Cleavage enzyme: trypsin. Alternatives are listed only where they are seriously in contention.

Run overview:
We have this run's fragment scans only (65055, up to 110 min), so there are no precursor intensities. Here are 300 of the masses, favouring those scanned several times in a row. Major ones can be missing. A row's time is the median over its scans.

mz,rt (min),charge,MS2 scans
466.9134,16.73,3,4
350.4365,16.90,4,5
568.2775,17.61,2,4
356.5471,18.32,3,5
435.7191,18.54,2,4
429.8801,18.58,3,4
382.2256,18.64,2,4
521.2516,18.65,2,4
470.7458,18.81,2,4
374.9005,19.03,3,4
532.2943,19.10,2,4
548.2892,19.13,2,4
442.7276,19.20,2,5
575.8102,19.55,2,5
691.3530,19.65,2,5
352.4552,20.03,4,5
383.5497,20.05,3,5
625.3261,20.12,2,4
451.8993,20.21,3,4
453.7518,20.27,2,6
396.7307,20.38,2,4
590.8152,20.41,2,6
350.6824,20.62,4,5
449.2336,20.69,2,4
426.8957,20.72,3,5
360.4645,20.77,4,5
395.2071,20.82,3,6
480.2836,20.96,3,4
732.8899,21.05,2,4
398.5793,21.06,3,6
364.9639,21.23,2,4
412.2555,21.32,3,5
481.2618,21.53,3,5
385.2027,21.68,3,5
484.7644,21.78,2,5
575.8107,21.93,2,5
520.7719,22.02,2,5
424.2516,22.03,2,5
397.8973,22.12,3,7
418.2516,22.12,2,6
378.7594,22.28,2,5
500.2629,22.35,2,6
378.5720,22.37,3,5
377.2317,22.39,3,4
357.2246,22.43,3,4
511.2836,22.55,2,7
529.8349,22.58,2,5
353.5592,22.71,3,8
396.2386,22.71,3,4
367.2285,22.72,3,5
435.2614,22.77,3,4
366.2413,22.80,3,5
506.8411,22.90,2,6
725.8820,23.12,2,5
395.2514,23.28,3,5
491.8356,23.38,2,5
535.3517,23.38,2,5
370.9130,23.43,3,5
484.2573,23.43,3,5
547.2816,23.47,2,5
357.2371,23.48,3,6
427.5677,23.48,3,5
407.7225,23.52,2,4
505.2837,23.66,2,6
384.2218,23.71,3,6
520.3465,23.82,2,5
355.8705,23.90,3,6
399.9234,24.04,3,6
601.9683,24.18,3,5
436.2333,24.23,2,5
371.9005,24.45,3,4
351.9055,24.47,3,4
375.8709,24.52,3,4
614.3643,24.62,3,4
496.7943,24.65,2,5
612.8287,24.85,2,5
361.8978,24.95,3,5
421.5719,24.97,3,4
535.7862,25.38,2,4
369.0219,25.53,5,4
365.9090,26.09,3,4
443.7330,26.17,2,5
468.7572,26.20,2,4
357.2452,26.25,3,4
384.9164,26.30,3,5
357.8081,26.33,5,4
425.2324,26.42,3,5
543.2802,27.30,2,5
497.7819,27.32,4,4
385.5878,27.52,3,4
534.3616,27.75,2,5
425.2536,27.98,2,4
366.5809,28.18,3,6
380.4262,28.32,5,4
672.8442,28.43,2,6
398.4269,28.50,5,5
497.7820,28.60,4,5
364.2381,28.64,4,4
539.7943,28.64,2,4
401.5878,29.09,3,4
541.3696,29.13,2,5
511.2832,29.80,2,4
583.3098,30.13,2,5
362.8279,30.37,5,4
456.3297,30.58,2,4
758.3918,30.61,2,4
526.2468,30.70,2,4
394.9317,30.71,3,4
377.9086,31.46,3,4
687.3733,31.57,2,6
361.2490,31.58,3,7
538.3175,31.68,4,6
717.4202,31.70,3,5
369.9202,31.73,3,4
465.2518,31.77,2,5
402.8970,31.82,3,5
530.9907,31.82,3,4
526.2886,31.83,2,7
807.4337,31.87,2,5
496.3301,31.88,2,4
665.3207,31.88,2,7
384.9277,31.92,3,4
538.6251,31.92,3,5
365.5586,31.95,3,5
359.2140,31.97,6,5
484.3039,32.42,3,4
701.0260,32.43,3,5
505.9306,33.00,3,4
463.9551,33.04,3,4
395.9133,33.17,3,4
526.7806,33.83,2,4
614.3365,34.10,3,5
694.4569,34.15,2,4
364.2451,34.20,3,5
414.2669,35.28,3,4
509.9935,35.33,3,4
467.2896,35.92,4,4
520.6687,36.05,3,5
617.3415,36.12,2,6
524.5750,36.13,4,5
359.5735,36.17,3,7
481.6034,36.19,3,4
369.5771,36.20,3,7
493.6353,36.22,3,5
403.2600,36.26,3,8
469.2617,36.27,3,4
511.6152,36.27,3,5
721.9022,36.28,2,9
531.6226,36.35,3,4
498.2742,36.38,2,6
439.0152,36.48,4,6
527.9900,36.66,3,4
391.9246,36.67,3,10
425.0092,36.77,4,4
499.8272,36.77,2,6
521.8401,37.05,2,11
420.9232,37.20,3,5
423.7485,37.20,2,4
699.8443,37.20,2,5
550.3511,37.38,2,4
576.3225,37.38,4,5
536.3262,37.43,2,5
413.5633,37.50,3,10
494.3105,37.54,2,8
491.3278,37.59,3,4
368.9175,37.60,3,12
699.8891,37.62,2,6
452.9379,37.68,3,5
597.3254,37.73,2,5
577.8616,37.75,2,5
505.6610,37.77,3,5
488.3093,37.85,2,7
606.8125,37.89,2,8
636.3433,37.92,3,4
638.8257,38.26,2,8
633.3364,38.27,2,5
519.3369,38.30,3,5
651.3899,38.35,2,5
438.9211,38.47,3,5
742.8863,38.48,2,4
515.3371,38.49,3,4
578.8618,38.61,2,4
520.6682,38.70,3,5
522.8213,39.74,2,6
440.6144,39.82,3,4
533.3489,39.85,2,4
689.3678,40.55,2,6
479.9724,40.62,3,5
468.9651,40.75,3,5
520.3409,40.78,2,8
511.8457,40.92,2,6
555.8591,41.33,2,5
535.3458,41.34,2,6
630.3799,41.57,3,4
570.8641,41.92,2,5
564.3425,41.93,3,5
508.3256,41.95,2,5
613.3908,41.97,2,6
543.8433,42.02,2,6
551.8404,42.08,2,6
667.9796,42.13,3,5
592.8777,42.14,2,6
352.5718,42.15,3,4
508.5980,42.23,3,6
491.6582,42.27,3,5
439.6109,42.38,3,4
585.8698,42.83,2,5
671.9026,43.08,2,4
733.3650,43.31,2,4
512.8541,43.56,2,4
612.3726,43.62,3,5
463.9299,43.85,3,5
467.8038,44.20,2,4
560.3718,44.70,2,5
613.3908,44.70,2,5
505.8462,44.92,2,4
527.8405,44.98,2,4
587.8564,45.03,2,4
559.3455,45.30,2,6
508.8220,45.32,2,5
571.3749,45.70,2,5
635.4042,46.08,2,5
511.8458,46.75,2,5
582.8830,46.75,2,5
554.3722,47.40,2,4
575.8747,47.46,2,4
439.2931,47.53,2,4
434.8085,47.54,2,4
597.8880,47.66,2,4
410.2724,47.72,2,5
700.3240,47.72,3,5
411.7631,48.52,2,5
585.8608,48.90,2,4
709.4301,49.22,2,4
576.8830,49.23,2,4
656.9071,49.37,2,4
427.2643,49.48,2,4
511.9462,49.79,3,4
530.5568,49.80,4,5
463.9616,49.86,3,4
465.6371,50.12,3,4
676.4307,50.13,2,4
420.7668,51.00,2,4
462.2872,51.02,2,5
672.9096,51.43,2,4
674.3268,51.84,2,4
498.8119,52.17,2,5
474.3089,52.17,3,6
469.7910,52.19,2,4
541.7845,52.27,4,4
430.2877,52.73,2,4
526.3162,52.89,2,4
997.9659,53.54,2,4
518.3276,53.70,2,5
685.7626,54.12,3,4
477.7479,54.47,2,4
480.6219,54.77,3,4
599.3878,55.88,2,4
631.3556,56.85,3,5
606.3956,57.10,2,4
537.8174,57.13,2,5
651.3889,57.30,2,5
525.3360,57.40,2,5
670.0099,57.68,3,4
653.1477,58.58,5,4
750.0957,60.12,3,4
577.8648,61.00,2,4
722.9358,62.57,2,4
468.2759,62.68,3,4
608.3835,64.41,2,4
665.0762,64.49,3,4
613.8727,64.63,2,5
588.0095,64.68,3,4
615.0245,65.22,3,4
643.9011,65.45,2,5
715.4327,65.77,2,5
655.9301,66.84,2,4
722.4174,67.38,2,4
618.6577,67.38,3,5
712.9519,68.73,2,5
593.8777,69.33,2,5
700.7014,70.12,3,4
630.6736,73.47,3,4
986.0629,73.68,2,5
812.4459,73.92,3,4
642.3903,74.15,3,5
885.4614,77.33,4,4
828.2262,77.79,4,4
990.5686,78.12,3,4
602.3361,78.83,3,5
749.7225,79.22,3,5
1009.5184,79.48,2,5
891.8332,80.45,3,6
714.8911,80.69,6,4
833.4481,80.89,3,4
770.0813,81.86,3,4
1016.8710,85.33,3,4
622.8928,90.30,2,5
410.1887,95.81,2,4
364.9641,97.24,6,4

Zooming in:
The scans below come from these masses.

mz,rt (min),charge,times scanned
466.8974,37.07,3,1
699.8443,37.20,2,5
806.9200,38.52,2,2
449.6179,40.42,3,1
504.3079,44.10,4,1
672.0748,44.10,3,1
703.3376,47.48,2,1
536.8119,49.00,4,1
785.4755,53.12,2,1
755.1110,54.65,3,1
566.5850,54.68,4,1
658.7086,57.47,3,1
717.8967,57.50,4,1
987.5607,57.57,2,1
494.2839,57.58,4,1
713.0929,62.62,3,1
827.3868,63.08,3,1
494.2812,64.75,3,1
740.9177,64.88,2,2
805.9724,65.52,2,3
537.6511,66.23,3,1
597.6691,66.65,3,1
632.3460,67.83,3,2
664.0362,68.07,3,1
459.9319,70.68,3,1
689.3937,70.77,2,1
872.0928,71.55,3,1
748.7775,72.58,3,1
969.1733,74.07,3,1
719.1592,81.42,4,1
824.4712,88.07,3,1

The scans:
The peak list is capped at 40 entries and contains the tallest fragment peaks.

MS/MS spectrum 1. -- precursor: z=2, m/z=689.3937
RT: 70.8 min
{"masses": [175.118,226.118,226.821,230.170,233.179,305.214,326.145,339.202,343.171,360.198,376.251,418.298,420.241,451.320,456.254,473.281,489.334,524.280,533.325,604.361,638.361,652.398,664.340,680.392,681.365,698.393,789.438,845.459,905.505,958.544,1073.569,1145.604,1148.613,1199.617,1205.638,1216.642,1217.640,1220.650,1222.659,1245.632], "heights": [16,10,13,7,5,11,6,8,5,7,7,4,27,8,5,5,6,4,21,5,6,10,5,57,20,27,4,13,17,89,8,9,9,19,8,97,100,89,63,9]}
Peak assignments: 175.118 y1, 305.214 whole tag, 339.202 int PQI, 343.171 y3-NH3, 360.198 y3, 420.241 b1, 456.254 y4-NH3, 473.281 y4, 524.280 int PQIGQ, 533.325 b2, 652.398 a3, 680.392 b3, 681.365 y6-NH3, 698.393 y6, 845.459 y7, 905.505 b5, 958.544 y8
Proposed sequence: [+304.2071]-DLFPQIGQR
Confidence in the match: 99%

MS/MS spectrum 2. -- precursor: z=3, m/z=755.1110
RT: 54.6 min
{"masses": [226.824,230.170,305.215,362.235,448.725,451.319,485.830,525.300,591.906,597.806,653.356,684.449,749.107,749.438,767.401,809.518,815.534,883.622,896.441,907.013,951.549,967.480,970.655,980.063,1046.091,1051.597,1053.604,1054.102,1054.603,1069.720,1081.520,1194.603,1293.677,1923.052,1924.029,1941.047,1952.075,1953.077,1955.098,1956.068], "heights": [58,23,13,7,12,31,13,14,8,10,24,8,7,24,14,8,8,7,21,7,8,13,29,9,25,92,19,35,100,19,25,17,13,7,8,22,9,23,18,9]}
Peak assignments: 305.215 whole tag, 362.235 b1, 451.319 y1, 485.830 y3++, 525.300 b2, 591.906 y5++, 653.356 b3, 684.449 y7++, 749.107 prec-H2O+++, 749.438 prec-NH3+++, 767.401 b4, 883.622 y2, 896.441 b5, 907.013 b11++, 951.549 y11++, 967.480 b6, 970.655 y3, 1069.720 y4, 1081.520 b7, 1194.603 b8, 1293.677 b9
Proposed sequence: [+304.2071]-GYQNEANLVSK[+304.2071]K[+304.2071]
Confidence in the match: 99%

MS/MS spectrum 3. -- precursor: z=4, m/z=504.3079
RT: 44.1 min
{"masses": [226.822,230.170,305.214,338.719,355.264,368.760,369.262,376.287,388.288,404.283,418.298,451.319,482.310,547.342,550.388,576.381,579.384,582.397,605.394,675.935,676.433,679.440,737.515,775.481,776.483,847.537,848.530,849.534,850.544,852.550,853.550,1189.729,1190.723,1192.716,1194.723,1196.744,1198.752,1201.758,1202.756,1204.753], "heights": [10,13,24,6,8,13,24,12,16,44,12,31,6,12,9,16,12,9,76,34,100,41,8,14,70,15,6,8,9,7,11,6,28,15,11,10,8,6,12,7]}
Peak assignments: 305.214 whole tag, 338.719 y3++, 418.298 b1, 451.319 y1, 547.342 b2, 579.384 y2, 676.433 y3, 1192.716 b6-H2O
Proposed sequence: [+304.2071]-LESGSK[+304.2071]QPQK[+304.2071]
Confidence in the match: 98%

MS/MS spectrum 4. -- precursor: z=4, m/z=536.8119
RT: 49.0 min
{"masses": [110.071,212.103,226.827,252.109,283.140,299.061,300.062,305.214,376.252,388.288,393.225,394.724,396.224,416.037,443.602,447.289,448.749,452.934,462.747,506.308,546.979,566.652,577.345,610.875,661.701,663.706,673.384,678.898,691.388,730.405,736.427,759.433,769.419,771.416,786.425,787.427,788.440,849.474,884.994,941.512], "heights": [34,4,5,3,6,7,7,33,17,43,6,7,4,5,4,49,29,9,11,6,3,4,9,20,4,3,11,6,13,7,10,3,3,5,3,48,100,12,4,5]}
Peak assignments: 110.071 H immonium, 212.103 int PN, 252.109 int GGH, 283.140 int PNA, 305.214 whole tag, 376.252 b1, 393.225 y3, 394.724 y7++, 396.224 int PNAL, 447.289 b2, 452.934 b8+++, 462.747 b7++, 506.308 y4, 546.979 b11+++, 566.652 y13+++, 577.345 y5, 610.875 y8++, 673.384 b4, 678.898 b8++, 691.388 y6, 730.405 b5, 736.427 y11++, 759.433 a6, 769.419 b6-H2O, 771.416 y7-NH3, 787.427 b6, 788.440 y7, 849.474 y13++, 884.994 y14++
Proposed sequence: [+304.2071]-AAPEGGHK[+304.2071]PNALFAR
Confidence in the match: 99%

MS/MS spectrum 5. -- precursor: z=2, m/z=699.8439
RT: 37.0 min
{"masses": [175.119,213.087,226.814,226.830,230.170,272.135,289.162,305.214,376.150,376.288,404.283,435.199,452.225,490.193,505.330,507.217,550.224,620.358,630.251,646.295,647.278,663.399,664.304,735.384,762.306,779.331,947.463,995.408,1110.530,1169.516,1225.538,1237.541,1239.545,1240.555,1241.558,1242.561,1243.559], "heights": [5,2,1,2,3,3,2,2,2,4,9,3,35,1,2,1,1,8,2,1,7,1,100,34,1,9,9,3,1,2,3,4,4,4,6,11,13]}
Peak assignments: 175.119 y1, 213.087 int DP, 272.135 y2-NH3, 289.162 y2, 305.214 whole tag, 376.150 int PDY, 376.288 a1, 404.283 b1, 435.199 y3-NH3, 452.225 y3, 490.193 int PDYN, 505.330 b2, 550.224 y4-NH3, 620.358 b3, 646.295 y5-H2O, 647.278 y5-NH3, 664.304 y5, 735.384 b4, 762.306 y6-NH3, 779.331 y6, 947.463 b6, 995.408 y8, 1110.530 b7
Proposed sequence: [+304.2071]-VTDDPDYNR
Confidence in the match: 99%

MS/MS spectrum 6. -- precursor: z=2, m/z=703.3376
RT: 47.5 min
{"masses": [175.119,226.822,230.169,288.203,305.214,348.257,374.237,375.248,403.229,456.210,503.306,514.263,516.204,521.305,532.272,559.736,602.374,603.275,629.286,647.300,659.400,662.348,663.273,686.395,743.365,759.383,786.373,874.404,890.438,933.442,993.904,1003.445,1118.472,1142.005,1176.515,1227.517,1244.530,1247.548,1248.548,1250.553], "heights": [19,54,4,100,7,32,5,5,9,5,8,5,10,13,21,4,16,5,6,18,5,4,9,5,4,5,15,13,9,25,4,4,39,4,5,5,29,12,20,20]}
Peak assignments: 175.119 y1, 288.203 y2, 305.214 whole tag, 403.229 y3, 456.210 b1, 514.263 y4-H2O, 516.204 int RDED, 532.272 y4, 559.736 b6++, 603.275 b2, 629.286 y5-H2O, 647.300 y5, 759.383 b3, 786.373 y6-NH3, 874.404 b4, 933.442 y7-NH3, 1003.445 b5, 1118.472 b6
Proposed sequence: [+304.2071]-C[+47.9847]FRDEDLR
Confidence in the match: 90%

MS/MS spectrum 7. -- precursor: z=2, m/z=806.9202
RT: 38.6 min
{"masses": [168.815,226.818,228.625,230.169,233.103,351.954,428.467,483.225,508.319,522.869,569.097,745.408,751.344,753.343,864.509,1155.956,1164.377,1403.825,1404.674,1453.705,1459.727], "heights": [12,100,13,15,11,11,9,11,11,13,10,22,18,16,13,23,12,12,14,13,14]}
Peak assignments: no ion series assigned
Proposed sequence: not identified

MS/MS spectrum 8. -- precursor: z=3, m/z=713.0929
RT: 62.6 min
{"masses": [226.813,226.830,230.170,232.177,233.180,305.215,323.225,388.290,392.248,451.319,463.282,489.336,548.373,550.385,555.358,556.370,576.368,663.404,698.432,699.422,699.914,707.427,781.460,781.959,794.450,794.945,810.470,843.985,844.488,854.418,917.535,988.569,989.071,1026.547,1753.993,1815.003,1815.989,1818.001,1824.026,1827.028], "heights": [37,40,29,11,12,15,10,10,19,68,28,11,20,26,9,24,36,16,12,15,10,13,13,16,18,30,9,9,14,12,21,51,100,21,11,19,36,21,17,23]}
Peak assignments: 305.215 whole tag, 392.248 b1, 451.319 y1, 463.282 b2, 548.373 a3, 550.385 y2, 556.370 y4++, 576.368 b3, 663.404 b4, 707.427 prec-NH3+++, 781.460 y8++, 781.959 y8++ 13C, 794.450 b9++, 794.945 b9++ 13C, 810.470 b5, 843.985 b10++, 844.488 b10++ 13C, 1026.547 b7
Proposed sequence: [+304.2071]-SAISFTDEK[+304.2071]VK[+304.2071]
Confidence in the match: 99%

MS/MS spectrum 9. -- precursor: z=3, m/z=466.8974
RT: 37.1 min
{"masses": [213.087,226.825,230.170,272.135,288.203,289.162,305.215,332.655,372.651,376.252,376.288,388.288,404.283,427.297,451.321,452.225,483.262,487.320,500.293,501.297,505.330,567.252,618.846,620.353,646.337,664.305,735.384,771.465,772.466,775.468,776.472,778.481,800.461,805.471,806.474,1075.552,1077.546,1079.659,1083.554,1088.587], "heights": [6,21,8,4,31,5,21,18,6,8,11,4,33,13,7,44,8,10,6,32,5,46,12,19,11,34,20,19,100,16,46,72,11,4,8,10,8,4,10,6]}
The same neutral mass as scan 5, at another charge and at about the same time. Recurring here: that scan's b1, b2, b3, b4, y2, y3 and y5.
Peak assignments: 272.135 y2-NH3, 289.162 y2, 305.215 whole tag, 332.655 y5++, 376.288 a1, 404.283 b1, 452.225 y3, 487.320 b2-H2O, 505.330 b2, 567.252 y4, 620.353 b3, 664.305 y5, 735.384 b4
Proposed sequence: [+304.2071]-VTDDPDYNR
Confidence in the match: 99%

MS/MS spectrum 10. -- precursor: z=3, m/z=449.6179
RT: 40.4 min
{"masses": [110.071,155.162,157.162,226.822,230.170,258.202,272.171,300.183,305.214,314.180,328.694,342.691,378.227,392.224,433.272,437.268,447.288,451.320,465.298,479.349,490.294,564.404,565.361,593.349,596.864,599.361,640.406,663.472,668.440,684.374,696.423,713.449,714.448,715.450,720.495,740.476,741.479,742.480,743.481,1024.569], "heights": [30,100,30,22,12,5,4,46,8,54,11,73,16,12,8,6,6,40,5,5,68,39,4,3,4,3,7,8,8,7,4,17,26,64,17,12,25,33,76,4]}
Peak assignments: 110.071 H immonium, 305.214 whole tag, 314.180 b4++, 342.691 b5++, 392.224 b6++, 433.272 b2, 451.320 y1, 490.294 b3, 564.404 y2, 663.472 y3, 684.374 b5, 720.495 y4
Proposed sequence: [+304.2071]-AGGHGVLK[+304.2071]
Confidence in the match: 99%

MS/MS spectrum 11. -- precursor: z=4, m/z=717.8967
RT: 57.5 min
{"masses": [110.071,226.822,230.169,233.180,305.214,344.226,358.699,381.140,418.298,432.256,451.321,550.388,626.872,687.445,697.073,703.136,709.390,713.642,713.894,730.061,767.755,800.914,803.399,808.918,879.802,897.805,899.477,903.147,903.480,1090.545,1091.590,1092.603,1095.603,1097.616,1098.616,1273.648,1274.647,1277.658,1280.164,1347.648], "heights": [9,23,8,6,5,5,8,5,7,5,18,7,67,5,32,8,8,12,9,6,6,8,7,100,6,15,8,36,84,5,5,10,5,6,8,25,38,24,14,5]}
Peak assignments: 110.071 H immonium, 305.214 whole tag, 418.298 b1, 432.256 y4, 626.872 b6++, 713.642 prec-NH3++++, 713.894 prec-NH3++++ 13C, 808.918 y14++, 1090.545 y10, 1347.648 y12
Proposed sequence: [+304.2071]-ITK[+304.2071]GEDLREQGYMGLHTVGR
Confidence in the match: 90%

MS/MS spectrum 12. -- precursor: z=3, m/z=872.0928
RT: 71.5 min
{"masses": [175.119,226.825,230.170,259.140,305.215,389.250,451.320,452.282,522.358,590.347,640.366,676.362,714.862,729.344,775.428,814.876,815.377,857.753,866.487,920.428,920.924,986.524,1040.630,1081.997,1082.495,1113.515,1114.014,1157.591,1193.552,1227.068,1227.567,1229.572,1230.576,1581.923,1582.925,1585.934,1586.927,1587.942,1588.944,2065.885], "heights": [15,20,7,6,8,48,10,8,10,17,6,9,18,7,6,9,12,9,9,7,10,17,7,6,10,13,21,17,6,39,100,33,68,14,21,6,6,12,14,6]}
Peak assignments: 175.119 y1, 259.140 y2-NH3, 305.215 whole tag, 389.250 y3, 452.282 b1, 640.366 b3, 676.362 y6, 714.862 y13++, 729.344 b10++, 775.428 y7, 814.876 b12++, 815.377 b12++ 13C, 920.428 b14++, 920.924 b14++ 13C, 986.524 y9, 1081.997 y20++, 1082.495 y20++ 13C, 1113.515 b18++, 1114.014 b18++ 13C, 1157.591 y11
Proposed sequence: [+304.2071]-FTSWMGGDRDGNPNVTADITR
Confidence in the match: 90%

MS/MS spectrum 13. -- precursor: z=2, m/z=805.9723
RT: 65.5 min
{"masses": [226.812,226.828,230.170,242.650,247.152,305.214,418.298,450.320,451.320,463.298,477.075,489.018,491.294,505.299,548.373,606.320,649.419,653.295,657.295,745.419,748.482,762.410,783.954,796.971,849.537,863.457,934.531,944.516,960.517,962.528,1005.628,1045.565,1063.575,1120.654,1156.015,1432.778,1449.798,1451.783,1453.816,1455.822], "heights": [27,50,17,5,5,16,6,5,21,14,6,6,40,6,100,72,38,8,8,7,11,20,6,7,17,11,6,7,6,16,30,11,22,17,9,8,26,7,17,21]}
Peak assignments: 305.214 whole tag, 451.320 y1, 463.298 a1, 491.294 b1, 548.373 y2, 606.320 b2, 649.419 y3, 748.482 y4, 762.410 b4, 796.971 prec-H2O++, 849.537 y5, 863.457 b5, 934.531 a6, 944.516 b6-H2O, 962.528 b6, 1005.628 y7, 1045.565 b7-H2O, 1063.575 b7, 1120.654 y8
Proposed sequence: [+304.2071]-WN[+0.9840]GVTVTPK[+304.2071]
Confidence in the match: 99%

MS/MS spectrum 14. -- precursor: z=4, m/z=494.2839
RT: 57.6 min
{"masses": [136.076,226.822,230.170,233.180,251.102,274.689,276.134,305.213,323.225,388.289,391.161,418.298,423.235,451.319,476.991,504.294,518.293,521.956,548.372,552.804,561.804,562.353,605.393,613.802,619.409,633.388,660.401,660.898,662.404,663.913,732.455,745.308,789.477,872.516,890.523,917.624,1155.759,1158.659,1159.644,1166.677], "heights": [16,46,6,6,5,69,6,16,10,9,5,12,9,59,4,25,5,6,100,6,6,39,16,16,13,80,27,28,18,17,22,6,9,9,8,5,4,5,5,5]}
Peak assignments: 136.076 Y immonium, 251.102 int YS, 274.689 y2++, 305.213 whole tag, 418.298 b1, 451.319 y1, 548.372 y2, 562.353 b3, 605.393 a4, 619.409 y3, 633.388 b4, 732.455 b5, 789.477 b6, 872.516 b7-H2O, 890.523 b7
Proposed sequence: [+304.2071]-LSGAVGTYSSQAPK[+304.2071]
Confidence in the match: 99%

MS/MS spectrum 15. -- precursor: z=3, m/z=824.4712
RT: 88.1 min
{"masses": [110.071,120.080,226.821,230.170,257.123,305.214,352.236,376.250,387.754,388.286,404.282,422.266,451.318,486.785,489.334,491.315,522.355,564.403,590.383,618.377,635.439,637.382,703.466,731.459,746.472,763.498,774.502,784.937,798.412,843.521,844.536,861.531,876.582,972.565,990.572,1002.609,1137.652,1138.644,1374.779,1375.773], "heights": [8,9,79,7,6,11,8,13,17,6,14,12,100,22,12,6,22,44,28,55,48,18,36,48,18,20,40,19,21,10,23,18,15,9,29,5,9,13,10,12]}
Peak assignments: 120.080 F immonium, 257.123 int GQA, 305.214 whole tag, 404.282 b1, 451.318 y1, 491.315 b2, 564.403 y2, 590.383 b3, 635.439 y3, 703.466 b4, 746.472 y4-NH3, 763.498 y4, 774.502 b5, 843.521 b6-H2O, 861.531 b6, 876.582 y5, 972.565 b7-H2O, 990.572 b7, 1137.652 b8
Proposed sequence: [+304.2071]-VSVLASEFSDGQALQALK[+304.2071]
Confidence in the match: 99%

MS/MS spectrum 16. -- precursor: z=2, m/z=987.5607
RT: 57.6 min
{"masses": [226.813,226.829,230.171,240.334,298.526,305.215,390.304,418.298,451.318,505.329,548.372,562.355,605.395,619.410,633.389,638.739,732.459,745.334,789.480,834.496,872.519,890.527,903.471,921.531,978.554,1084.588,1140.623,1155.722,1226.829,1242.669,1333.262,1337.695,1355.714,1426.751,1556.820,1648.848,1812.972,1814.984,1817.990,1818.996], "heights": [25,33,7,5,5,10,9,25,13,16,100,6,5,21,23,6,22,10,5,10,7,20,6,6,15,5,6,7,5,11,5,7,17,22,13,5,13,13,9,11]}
The same neutral mass as scan 14, in a different charge state and at about the same time. Shared peaks include scan 14's b3, b4, b5, b6, b7, y1, y2 and y3.
Peak assignments: 305.215 whole tag, 390.304 a1, 418.298 b1, 451.318 y1, 505.329 b2, 548.372 y2, 562.355 b3, 605.395 a4, 619.410 y3, 633.389 b4, 732.459 b5, 789.480 b6, 834.496 y5, 872.519 b7-H2O, 890.527 b7, 921.531 y6, 978.554 prec-H2O++, 1084.588 y7, 1140.623 b9, 1242.669 y9, 1337.695 b11-H2O, 1355.714 b11, 1426.751 b12, 1556.820 y13
Proposed sequence: [+304.2071]-LSGAVGTYSSQAPK[+304.2071]
Confidence in the match: 99%

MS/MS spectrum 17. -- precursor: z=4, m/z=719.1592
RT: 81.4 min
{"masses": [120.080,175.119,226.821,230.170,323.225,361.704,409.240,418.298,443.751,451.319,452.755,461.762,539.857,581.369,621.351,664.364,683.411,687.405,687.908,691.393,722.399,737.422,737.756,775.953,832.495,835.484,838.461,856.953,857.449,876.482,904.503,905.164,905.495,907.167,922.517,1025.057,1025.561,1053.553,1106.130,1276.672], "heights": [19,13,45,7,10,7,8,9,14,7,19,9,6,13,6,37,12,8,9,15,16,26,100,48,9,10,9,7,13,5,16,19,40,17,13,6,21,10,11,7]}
Peak assignments: 175.119 y1, 581.369 y8++, 664.364 b3, 687.405 y10++, 687.908 y10++ 13C, 737.422 y17+++, 856.953 b12++, 857.449 b5-H2O
Proposed sequence: [+304.2071]-MLDPNLLRNEPDAVAEK[+304.2071]LAR
Confidence in the match: 60%
Other candidates: something else, 40%

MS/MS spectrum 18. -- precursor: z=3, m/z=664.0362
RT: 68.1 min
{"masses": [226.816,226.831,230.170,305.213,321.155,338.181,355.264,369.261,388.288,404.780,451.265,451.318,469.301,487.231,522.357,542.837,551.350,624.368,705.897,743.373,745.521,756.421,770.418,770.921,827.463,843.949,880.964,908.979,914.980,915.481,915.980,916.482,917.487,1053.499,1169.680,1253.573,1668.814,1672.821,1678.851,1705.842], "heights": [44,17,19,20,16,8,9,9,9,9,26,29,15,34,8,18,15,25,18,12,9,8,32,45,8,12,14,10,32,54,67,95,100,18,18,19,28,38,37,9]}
Peak assignments: 305.213 whole tag, 321.155 y2-NH3, 338.181 y2, 369.261 b1++, 404.780 b2++, 451.265 y3, 469.301 b3++, 542.837 b4++, 624.368 b5++, 705.897 b6++, 743.373 y5, 770.418 b7++, 770.921 b7++ 13C, 1053.499 y7, 1253.573 y9
Proposed sequence: [+304.2071]-K[+304.2071]AEFYYEIYR
Confidence in the match: 99%

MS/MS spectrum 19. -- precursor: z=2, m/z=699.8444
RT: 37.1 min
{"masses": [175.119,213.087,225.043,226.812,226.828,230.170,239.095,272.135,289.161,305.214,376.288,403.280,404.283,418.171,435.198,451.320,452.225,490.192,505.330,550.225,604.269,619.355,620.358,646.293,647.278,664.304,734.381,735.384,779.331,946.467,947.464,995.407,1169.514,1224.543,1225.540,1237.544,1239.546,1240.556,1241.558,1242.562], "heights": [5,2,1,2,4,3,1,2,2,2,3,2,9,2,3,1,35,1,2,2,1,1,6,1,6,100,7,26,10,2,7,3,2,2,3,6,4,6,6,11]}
The same precursor as scan 5 and at about the same time. Shared peaks include that scan's b4, b6, y1, y2, y3, y5, y6 and y8.
Peak assignments: 175.119 y1, 213.087 int DP, 272.135 y2-NH3, 289.161 y2, 305.214 whole tag, 376.288 a1, 404.283 b1, 435.198 y3-NH3, 452.225 y3, 490.192 int PDYN, 505.330 b2, 550.225 y4-NH3, 620.358 b3, 646.293 y5-H2O, 647.278 y5-NH3, 664.304 y5, 735.384 b4, 779.331 y6, 947.464 b6, 995.407 y8
Proposed sequence: [+304.2071]-VTDDPDYNR
Confidence in the match: 99%

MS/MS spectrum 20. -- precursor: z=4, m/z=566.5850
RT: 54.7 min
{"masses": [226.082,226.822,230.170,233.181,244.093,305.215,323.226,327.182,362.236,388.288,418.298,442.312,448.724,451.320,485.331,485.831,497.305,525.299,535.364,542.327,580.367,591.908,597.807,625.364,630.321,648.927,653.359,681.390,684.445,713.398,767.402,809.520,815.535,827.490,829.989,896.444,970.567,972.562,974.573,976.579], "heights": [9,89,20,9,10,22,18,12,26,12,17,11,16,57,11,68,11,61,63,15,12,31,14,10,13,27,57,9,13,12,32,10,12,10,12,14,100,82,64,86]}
Same neutral mass as scan 2, in a different charge state and at about the same time. Recurring here: scan 2's b2, b3, b4, b5, y1, y3++, y5++ and y7++.
Peak assignments: 226.082 int NE-H2O, 244.093 int NE, 305.215 whole tag, 362.236 b1, 442.312 y2++, 451.320 y1, 485.831 y3++, 497.305 a2, 525.299 b2, 535.364 y4++, 591.908 y5++, 625.364 a3, 648.927 y6++, 653.359 b3, 684.445 y7++, 767.402 b4, 896.444 b5
Proposed sequence: [+304.2071]-GYQNEANLVSK[+304.2071]K[+304.2071]
Confidence in the match: 99%

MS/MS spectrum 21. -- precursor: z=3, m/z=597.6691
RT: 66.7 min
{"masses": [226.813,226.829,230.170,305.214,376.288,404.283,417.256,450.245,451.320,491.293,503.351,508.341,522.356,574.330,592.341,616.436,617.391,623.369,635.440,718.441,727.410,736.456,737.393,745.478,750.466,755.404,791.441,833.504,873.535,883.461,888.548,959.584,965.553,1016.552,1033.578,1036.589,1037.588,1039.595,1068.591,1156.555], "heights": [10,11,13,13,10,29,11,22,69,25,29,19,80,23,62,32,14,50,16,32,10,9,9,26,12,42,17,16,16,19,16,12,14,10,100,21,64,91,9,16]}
Peak assignments: 305.214 whole tag, 417.256 y5-H2O++, 451.320 y1, 491.293 b1, 522.356 y2, 574.330 b2-H2O, 592.341 b2, 635.440 y3, 727.410 a3, 737.393 b3-H2O, 750.466 y4, 755.404 b3, 833.504 y5-H2O, 883.461 b4, 1036.589 y7, 1156.555 b7
Proposed sequence: [+304.2071]-WTYQGTDLAK[+304.2071]
Confidence in the match: 99%
Another precursor seems to contribute: [+304.2071]-VVNTLGAPIDGK[+304.2071], charge 3, m/z 598.03; its peaks: 503.351 b2, 508.341 y2, 617.391 b3, 623.369 y3, 718.441 b4, 736.456 y4, 888.548 b6, 959.584 b7

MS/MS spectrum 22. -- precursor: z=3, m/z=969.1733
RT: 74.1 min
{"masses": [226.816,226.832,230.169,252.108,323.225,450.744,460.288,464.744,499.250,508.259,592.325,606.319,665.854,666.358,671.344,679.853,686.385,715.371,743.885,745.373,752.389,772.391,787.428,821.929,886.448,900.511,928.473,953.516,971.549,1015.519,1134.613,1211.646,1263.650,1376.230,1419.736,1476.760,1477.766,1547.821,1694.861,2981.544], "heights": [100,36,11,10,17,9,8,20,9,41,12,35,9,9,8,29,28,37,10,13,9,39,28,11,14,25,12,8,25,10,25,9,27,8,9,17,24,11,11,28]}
Peak assignments: 460.288 y4, 464.744 b6++, 499.250 b7-H2O++, 508.259 b7++, 606.319 b9++, 671.344 b3, 679.853 b10++, 686.385 y6, 715.371 b11++, 743.885 b12++, 772.391 b4, 787.428 y7, 821.929 b14++, 886.448 b15++, 900.511 y8, 928.473 b6, 971.549 y9, 1015.519 b7, 1134.613 y10, 1211.646 b9, 1263.650 y11, 1419.736 y13, 1476.760 y14, 1477.766 y14 13C, 1547.821 y15, 1694.861 y16
Proposed sequence: [+304.2071]-NHDTGVSPVFAGGVEYAITPEIATR
Confidence in the match: 99%

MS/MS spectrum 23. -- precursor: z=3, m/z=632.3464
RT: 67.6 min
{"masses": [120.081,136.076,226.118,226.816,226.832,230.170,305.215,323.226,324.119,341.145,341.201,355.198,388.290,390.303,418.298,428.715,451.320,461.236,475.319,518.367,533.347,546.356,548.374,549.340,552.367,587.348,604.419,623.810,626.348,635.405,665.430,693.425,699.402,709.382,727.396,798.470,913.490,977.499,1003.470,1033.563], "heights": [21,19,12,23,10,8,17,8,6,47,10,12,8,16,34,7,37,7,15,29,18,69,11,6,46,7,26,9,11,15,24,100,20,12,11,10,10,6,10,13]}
Peak assignments: 120.081 F immonium, 136.076 Y immonium, 226.118 int PQ, 305.215 whole tag, 341.145 int PQD, 341.201 y3-H2O++, 390.303 a1, 418.298 b1, 451.320 y1, 475.319 b2, 518.367 a3, 546.356 b3, 552.367 y2, 635.405 y3-CH4SO, 665.430 a4, 693.425 b4, 699.402 y3, 798.470 y4-CH4SO, 913.490 y5-CH4SO, 977.499 y5, 1033.563 b7
Proposed sequence: [+304.2071]-LGAFPQDYM[+15.9949]TK[+304.2071]
Confidence in the match: 99%

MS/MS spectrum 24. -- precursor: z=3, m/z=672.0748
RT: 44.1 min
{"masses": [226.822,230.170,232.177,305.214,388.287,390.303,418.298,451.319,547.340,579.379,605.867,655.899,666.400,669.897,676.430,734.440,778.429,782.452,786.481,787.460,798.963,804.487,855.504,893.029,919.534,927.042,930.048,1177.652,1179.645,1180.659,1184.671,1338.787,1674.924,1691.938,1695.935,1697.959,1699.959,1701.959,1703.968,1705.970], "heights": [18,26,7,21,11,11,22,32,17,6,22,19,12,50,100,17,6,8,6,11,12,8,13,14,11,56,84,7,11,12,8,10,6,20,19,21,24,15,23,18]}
The same neutral mass as scan 3, at another charge and at about the same time. The peaks in common include scan 3's b1, b2, y1, y2 and y3.
Peak assignments: 305.214 whole tag, 390.303 a1, 418.298 b1, 451.319 y1, 547.340 b2, 579.379 y2, 605.867 b6++, 666.400 prec-NH3+++, 669.897 b7++, 676.430 y3, 734.440 y8++, 778.429 b5, 782.452 b9++, 786.481 y4-H2O, 787.460 y4-NH3, 798.963 y9++, 804.487 y4, 1338.787 b7
Proposed sequence: [+304.2071]-LESGSK[+304.2071]QPQK[+304.2071]
Confidence in the match: 99%

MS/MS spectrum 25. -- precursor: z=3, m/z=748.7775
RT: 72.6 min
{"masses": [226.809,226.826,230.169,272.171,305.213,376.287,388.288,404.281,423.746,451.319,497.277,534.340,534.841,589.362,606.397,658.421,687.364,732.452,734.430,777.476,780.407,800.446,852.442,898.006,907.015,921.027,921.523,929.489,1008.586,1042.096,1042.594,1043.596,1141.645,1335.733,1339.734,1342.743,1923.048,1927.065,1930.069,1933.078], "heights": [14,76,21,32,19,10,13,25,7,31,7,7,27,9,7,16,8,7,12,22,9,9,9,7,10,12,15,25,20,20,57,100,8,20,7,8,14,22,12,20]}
Peak assignments: 305.213 whole tag, 376.287 a1, 404.281 b1, 451.319 y1, 658.421 y9++, 687.364 b4, 734.430 b11++, 777.476 y4, 800.446 b5, 921.027 y14++, 921.523 y14++ 13C, 929.489 b6, 1141.645 b8
Proposed sequence: [+304.2071]-VGD[-18.0106]EIEIVGIRPTQK[+304.2071]
Confidence in the match: 55%
Other candidates: [+304.2071]-VGDE[-18.0106]IEIVGIRPTQK[+304.2071], 30%
The doubt is over which residue is modified.

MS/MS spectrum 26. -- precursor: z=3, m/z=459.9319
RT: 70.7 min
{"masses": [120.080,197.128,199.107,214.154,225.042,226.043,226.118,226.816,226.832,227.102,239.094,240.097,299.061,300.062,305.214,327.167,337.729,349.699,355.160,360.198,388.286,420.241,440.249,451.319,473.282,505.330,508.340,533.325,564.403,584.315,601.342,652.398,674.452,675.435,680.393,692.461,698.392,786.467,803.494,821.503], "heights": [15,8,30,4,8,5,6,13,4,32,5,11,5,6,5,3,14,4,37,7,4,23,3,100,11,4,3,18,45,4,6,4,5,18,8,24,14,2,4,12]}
The same neutral mass as scan 1, at another charge and at about the same time. The peaks in common include that scan's b1, b2, b3, y3, y4 and y6.
Peak assignments: 120.080 F immonium, 305.214 whole tag, 349.699 y6++, 360.198 y3, 420.241 b1, 473.282 y4, 505.330 a2, 533.325 b2, 584.315 y5-NH3, 601.342 y5, 652.398 a3, 680.393 b3, 698.392 y6
Proposed sequence: [+304.2071]-DLFPQIGQR
Confidence in the match: 99%

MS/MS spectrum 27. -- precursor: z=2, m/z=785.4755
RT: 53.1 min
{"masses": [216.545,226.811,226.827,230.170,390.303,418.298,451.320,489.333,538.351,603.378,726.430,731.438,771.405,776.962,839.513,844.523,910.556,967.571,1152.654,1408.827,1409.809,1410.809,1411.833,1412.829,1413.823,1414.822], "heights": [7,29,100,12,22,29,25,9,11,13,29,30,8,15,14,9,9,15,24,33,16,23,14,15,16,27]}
Peak assignments: 390.303 a1, 418.298 b1, 451.320 y1, 489.333 b2, 538.351 y2, 603.378 b3, 726.430 y4, 731.438 b5, 776.962 prec-NH3++, 839.513 y5, 844.523 b6, 910.556 y6, 967.571 y7, 1152.654 y9
Proposed sequence: [+304.2071]-IANGAISTSK[+304.2071]
Confidence in the match: 99%

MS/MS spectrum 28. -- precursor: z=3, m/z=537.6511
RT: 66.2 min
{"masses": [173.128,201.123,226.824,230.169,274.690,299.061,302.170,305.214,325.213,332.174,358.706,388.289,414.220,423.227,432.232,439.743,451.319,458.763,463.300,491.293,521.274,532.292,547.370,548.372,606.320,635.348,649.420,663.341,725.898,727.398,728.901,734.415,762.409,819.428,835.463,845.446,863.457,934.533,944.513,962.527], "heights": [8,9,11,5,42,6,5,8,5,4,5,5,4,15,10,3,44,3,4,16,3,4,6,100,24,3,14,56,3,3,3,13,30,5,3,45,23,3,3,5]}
The same neutral mass as scan 13, at another charge. Shared peaks include that scan's b1, b2, b4, b5, b6, y1, y2 and y3.
Peak assignments: 173.128 int VT-CO, 201.123 int VT, 274.690 y2++, 302.170 int TVT, 305.214 whole tag, 325.213 y3++, 451.319 y1, 463.300 a1, 491.293 b1, 548.372 y2, 606.320 b2, 635.348 a3, 649.420 y3, 663.341 b3, 734.415 a4, 762.409 b4, 835.463 a5, 845.446 b5-H2O, 863.457 b5, 934.533 a6, 944.513 b6-H2O, 962.527 b6
Proposed sequence: [+304.2071]-WN[+0.9840]GVTVTPK[+304.2071]
Confidence in the match: 99%

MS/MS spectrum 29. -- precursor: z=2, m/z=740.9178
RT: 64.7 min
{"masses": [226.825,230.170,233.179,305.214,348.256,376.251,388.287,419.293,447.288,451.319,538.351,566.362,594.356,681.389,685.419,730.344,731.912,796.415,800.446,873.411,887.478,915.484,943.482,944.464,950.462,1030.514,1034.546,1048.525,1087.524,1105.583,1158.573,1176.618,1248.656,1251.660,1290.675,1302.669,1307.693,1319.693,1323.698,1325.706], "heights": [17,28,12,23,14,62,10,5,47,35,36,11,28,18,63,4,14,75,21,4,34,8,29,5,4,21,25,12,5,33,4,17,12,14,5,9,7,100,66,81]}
Peak assignments: 305.214 whole tag, 348.256 a1, 376.251 b1, 419.293 a2, 447.288 b2, 451.319 y1, 538.351 y2, 566.362 a3, 594.356 b3, 681.389 b4, 685.419 y3, 731.912 prec-H2O++, 796.415 b5, 800.446 y4, 887.478 y5, 915.484 a6, 943.482 b6, 1030.514 b7, 1034.546 y6, 1105.583 y7
Proposed sequence: [+304.2071]-AAFSDFSK[+304.2071]
Confidence in the match: 99%

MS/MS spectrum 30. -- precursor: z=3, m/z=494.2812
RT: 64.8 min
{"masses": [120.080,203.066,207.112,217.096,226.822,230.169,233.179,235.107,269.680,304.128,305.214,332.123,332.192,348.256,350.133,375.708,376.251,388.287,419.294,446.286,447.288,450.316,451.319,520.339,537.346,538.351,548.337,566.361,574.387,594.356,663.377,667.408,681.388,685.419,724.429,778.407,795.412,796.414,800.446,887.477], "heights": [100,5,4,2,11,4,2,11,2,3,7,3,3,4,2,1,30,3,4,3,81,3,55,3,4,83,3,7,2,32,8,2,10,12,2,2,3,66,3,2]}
Same neutral mass as scan 29, at another charge and at about the same time. Recurring here: scan 29's b3, b4, b5, y1, y2, y3, y4 and y5.
Peak assignments: 120.080 F immonium, 203.066 int SD, 207.112 int FS-CO, 217.096 int FS-H2O, 235.107 int FS, 269.680 y2++, 305.214 whole tag, 332.123 int FSD-H2O, 348.256 a1, 350.133 int FSD, 376.251 b1, 419.294 a2, 447.288 b2, 451.319 y1, 520.339 y2-H2O, 538.351 y2, 566.361 a3, 594.356 b3, 663.377 b4-H2O, 667.408 y3-H2O, 681.388 b4, 685.419 y3, 778.407 b5-H2O, 796.414 b5, 800.446 y4, 887.477 y5
Proposed sequence: [+304.2071]-AAFSDFSK[+304.2071]
Confidence in the match: 99%

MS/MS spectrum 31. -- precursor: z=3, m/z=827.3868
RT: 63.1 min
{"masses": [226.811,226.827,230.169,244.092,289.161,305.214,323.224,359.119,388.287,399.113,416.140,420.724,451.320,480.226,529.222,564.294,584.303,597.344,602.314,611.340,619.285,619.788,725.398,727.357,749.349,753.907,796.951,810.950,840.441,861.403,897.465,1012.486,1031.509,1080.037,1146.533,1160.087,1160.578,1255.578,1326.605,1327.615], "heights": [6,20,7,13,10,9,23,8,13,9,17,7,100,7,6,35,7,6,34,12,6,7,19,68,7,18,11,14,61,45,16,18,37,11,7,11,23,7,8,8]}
Peak assignments: 244.092 int DQ, 305.214 whole tag, 359.119 int DQD, 416.140 int GDQD, 451.320 y1, 564.294 b3, 584.303 y2-H2O, 602.314 y2, 727.357 b4, 749.349 y3, 840.441 b5, 897.465 b6, 1012.486 b7, 1255.578 b9, 1326.605 b10, 1327.615 b10 13C
Proposed sequence: [+304.2071]-GSDYIGDQDAIEYM[+15.9949]C[+47.9847]K[+304.2071]
Confidence in the match: 90%

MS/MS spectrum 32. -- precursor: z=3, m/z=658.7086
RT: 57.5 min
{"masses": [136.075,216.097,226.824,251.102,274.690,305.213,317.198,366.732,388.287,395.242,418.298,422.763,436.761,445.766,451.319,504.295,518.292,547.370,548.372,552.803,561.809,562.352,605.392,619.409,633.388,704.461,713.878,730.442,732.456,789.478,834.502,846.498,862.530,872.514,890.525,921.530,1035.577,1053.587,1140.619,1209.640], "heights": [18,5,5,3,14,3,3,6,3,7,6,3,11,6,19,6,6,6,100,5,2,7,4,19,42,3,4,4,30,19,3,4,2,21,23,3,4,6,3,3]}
Same neutral mass as scan 14, at another charge and at about the same time. Recurring here: scan 14's b4, b5, b6, b7, y1, y2, y2++ and y3.
Peak assignments: 136.075 Y immonium, 216.097 int SQ, 251.102 int YS, 274.690 y2++, 305.213 whole tag, 418.298 b1, 451.319 y1, 548.372 y2, 562.352 b3, 605.392 a4, 619.409 y3, 633.388 b4, 704.461 a5, 730.442 y4-NH3, 732.456 b5, 789.478 b6, 834.502 y5, 862.530 a7, 872.514 b7-H2O, 890.525 b7, 921.530 y6, 1035.577 b8-H2O, 1053.587 b8, 1140.619 b9, 1209.640 b10-H2O
Proposed sequence: [+304.2071]-LSGAVGTYSSQAPK[+304.2071]
Confidence in the match: 99%

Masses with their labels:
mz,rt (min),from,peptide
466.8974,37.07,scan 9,[+304.2071]-VTDDPDYNR
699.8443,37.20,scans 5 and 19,[+304.2071]-VTDDPDYNR
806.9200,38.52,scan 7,unknown
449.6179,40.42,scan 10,[+304.2071]-AGGHGVLK[+304.2071]
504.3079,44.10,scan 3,[+304.2071]-LESGSK[+304.2071]QPQK[+304.2071]
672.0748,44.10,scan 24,[+304.2071]-LESGSK[+304.2071]QPQK[+304.2071]
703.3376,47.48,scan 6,[+304.2071]-C[+47.9847]FRDEDLR
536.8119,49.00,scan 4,[+304.2071]-AAPEGGHK[+304.2071]PNALFAR
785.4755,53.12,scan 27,[+304.2071]-IANGAISTSK[+304.2071]
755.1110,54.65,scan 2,[+304.2071]-GYQNEANLVSK[+304.2071]K[+304.2071]
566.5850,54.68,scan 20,[+304.2071]-GYQNEANLVSK[+304.2071]K[+304.2071]
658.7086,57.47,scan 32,[+304.2071]-LSGAVGTYSSQAPK[+304.2071]
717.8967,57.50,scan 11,[+304.2071]-ITK[+304.2071]GEDLREQGYMGLHTVGR
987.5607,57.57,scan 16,[+304.2071]-LSGAVGTYSSQAPK[+304.2071]
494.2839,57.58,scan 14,[+304.2071]-LSGAVGTYSSQAPK[+304.2071]
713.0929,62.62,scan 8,[+304.2071]-SAISFTDEK[+304.2071]VK[+304.2071]
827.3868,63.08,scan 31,[+304.2071]-GSDYIGDQDAIEYM[+15.9949]C[+47.9847]K[+304.2071]
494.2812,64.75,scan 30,[+304.2071]-AAFSDFSK[+304.2071]
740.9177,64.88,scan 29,[+304.2071]-AAFSDFSK[+304.2071]
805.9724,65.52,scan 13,[+304.2071]-WN[+0.9840]GVTVTPK[+304.2071]
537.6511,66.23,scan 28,[+304.2071]-WN[+0.9840]GVTVTPK[+304.2071]
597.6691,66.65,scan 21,[+304.2071]-WTYQGTDLAK[+304.2071]
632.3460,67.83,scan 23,[+304.2071]-LGAFPQDYM[+15.9949]TK[+304.2071]
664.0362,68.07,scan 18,[+304.2071]-K[+304.2071]AEFYYEIYR
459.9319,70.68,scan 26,[+304.2071]-DLFPQIGQR
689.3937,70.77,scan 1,[+304.2071]-DLFPQIGQR
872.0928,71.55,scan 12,[+304.2071]-FTSWMGGDRDGNPNVTADITR
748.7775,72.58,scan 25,[+304.2071]-VGD[-18.0106]EIEIVGIRPTQK[+304.2071] (site uncertain)
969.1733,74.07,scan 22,[+304.2071]-NHDTGVSPVFAGGVEYAITPEIATR
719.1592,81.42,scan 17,[+304.2071]-MLDPNLLRNEPDAVAEK[+304.2071]LAR (uncertain)
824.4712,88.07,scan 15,[+304.2071]-VSVLASEFSDGQALQALK[+304.2071]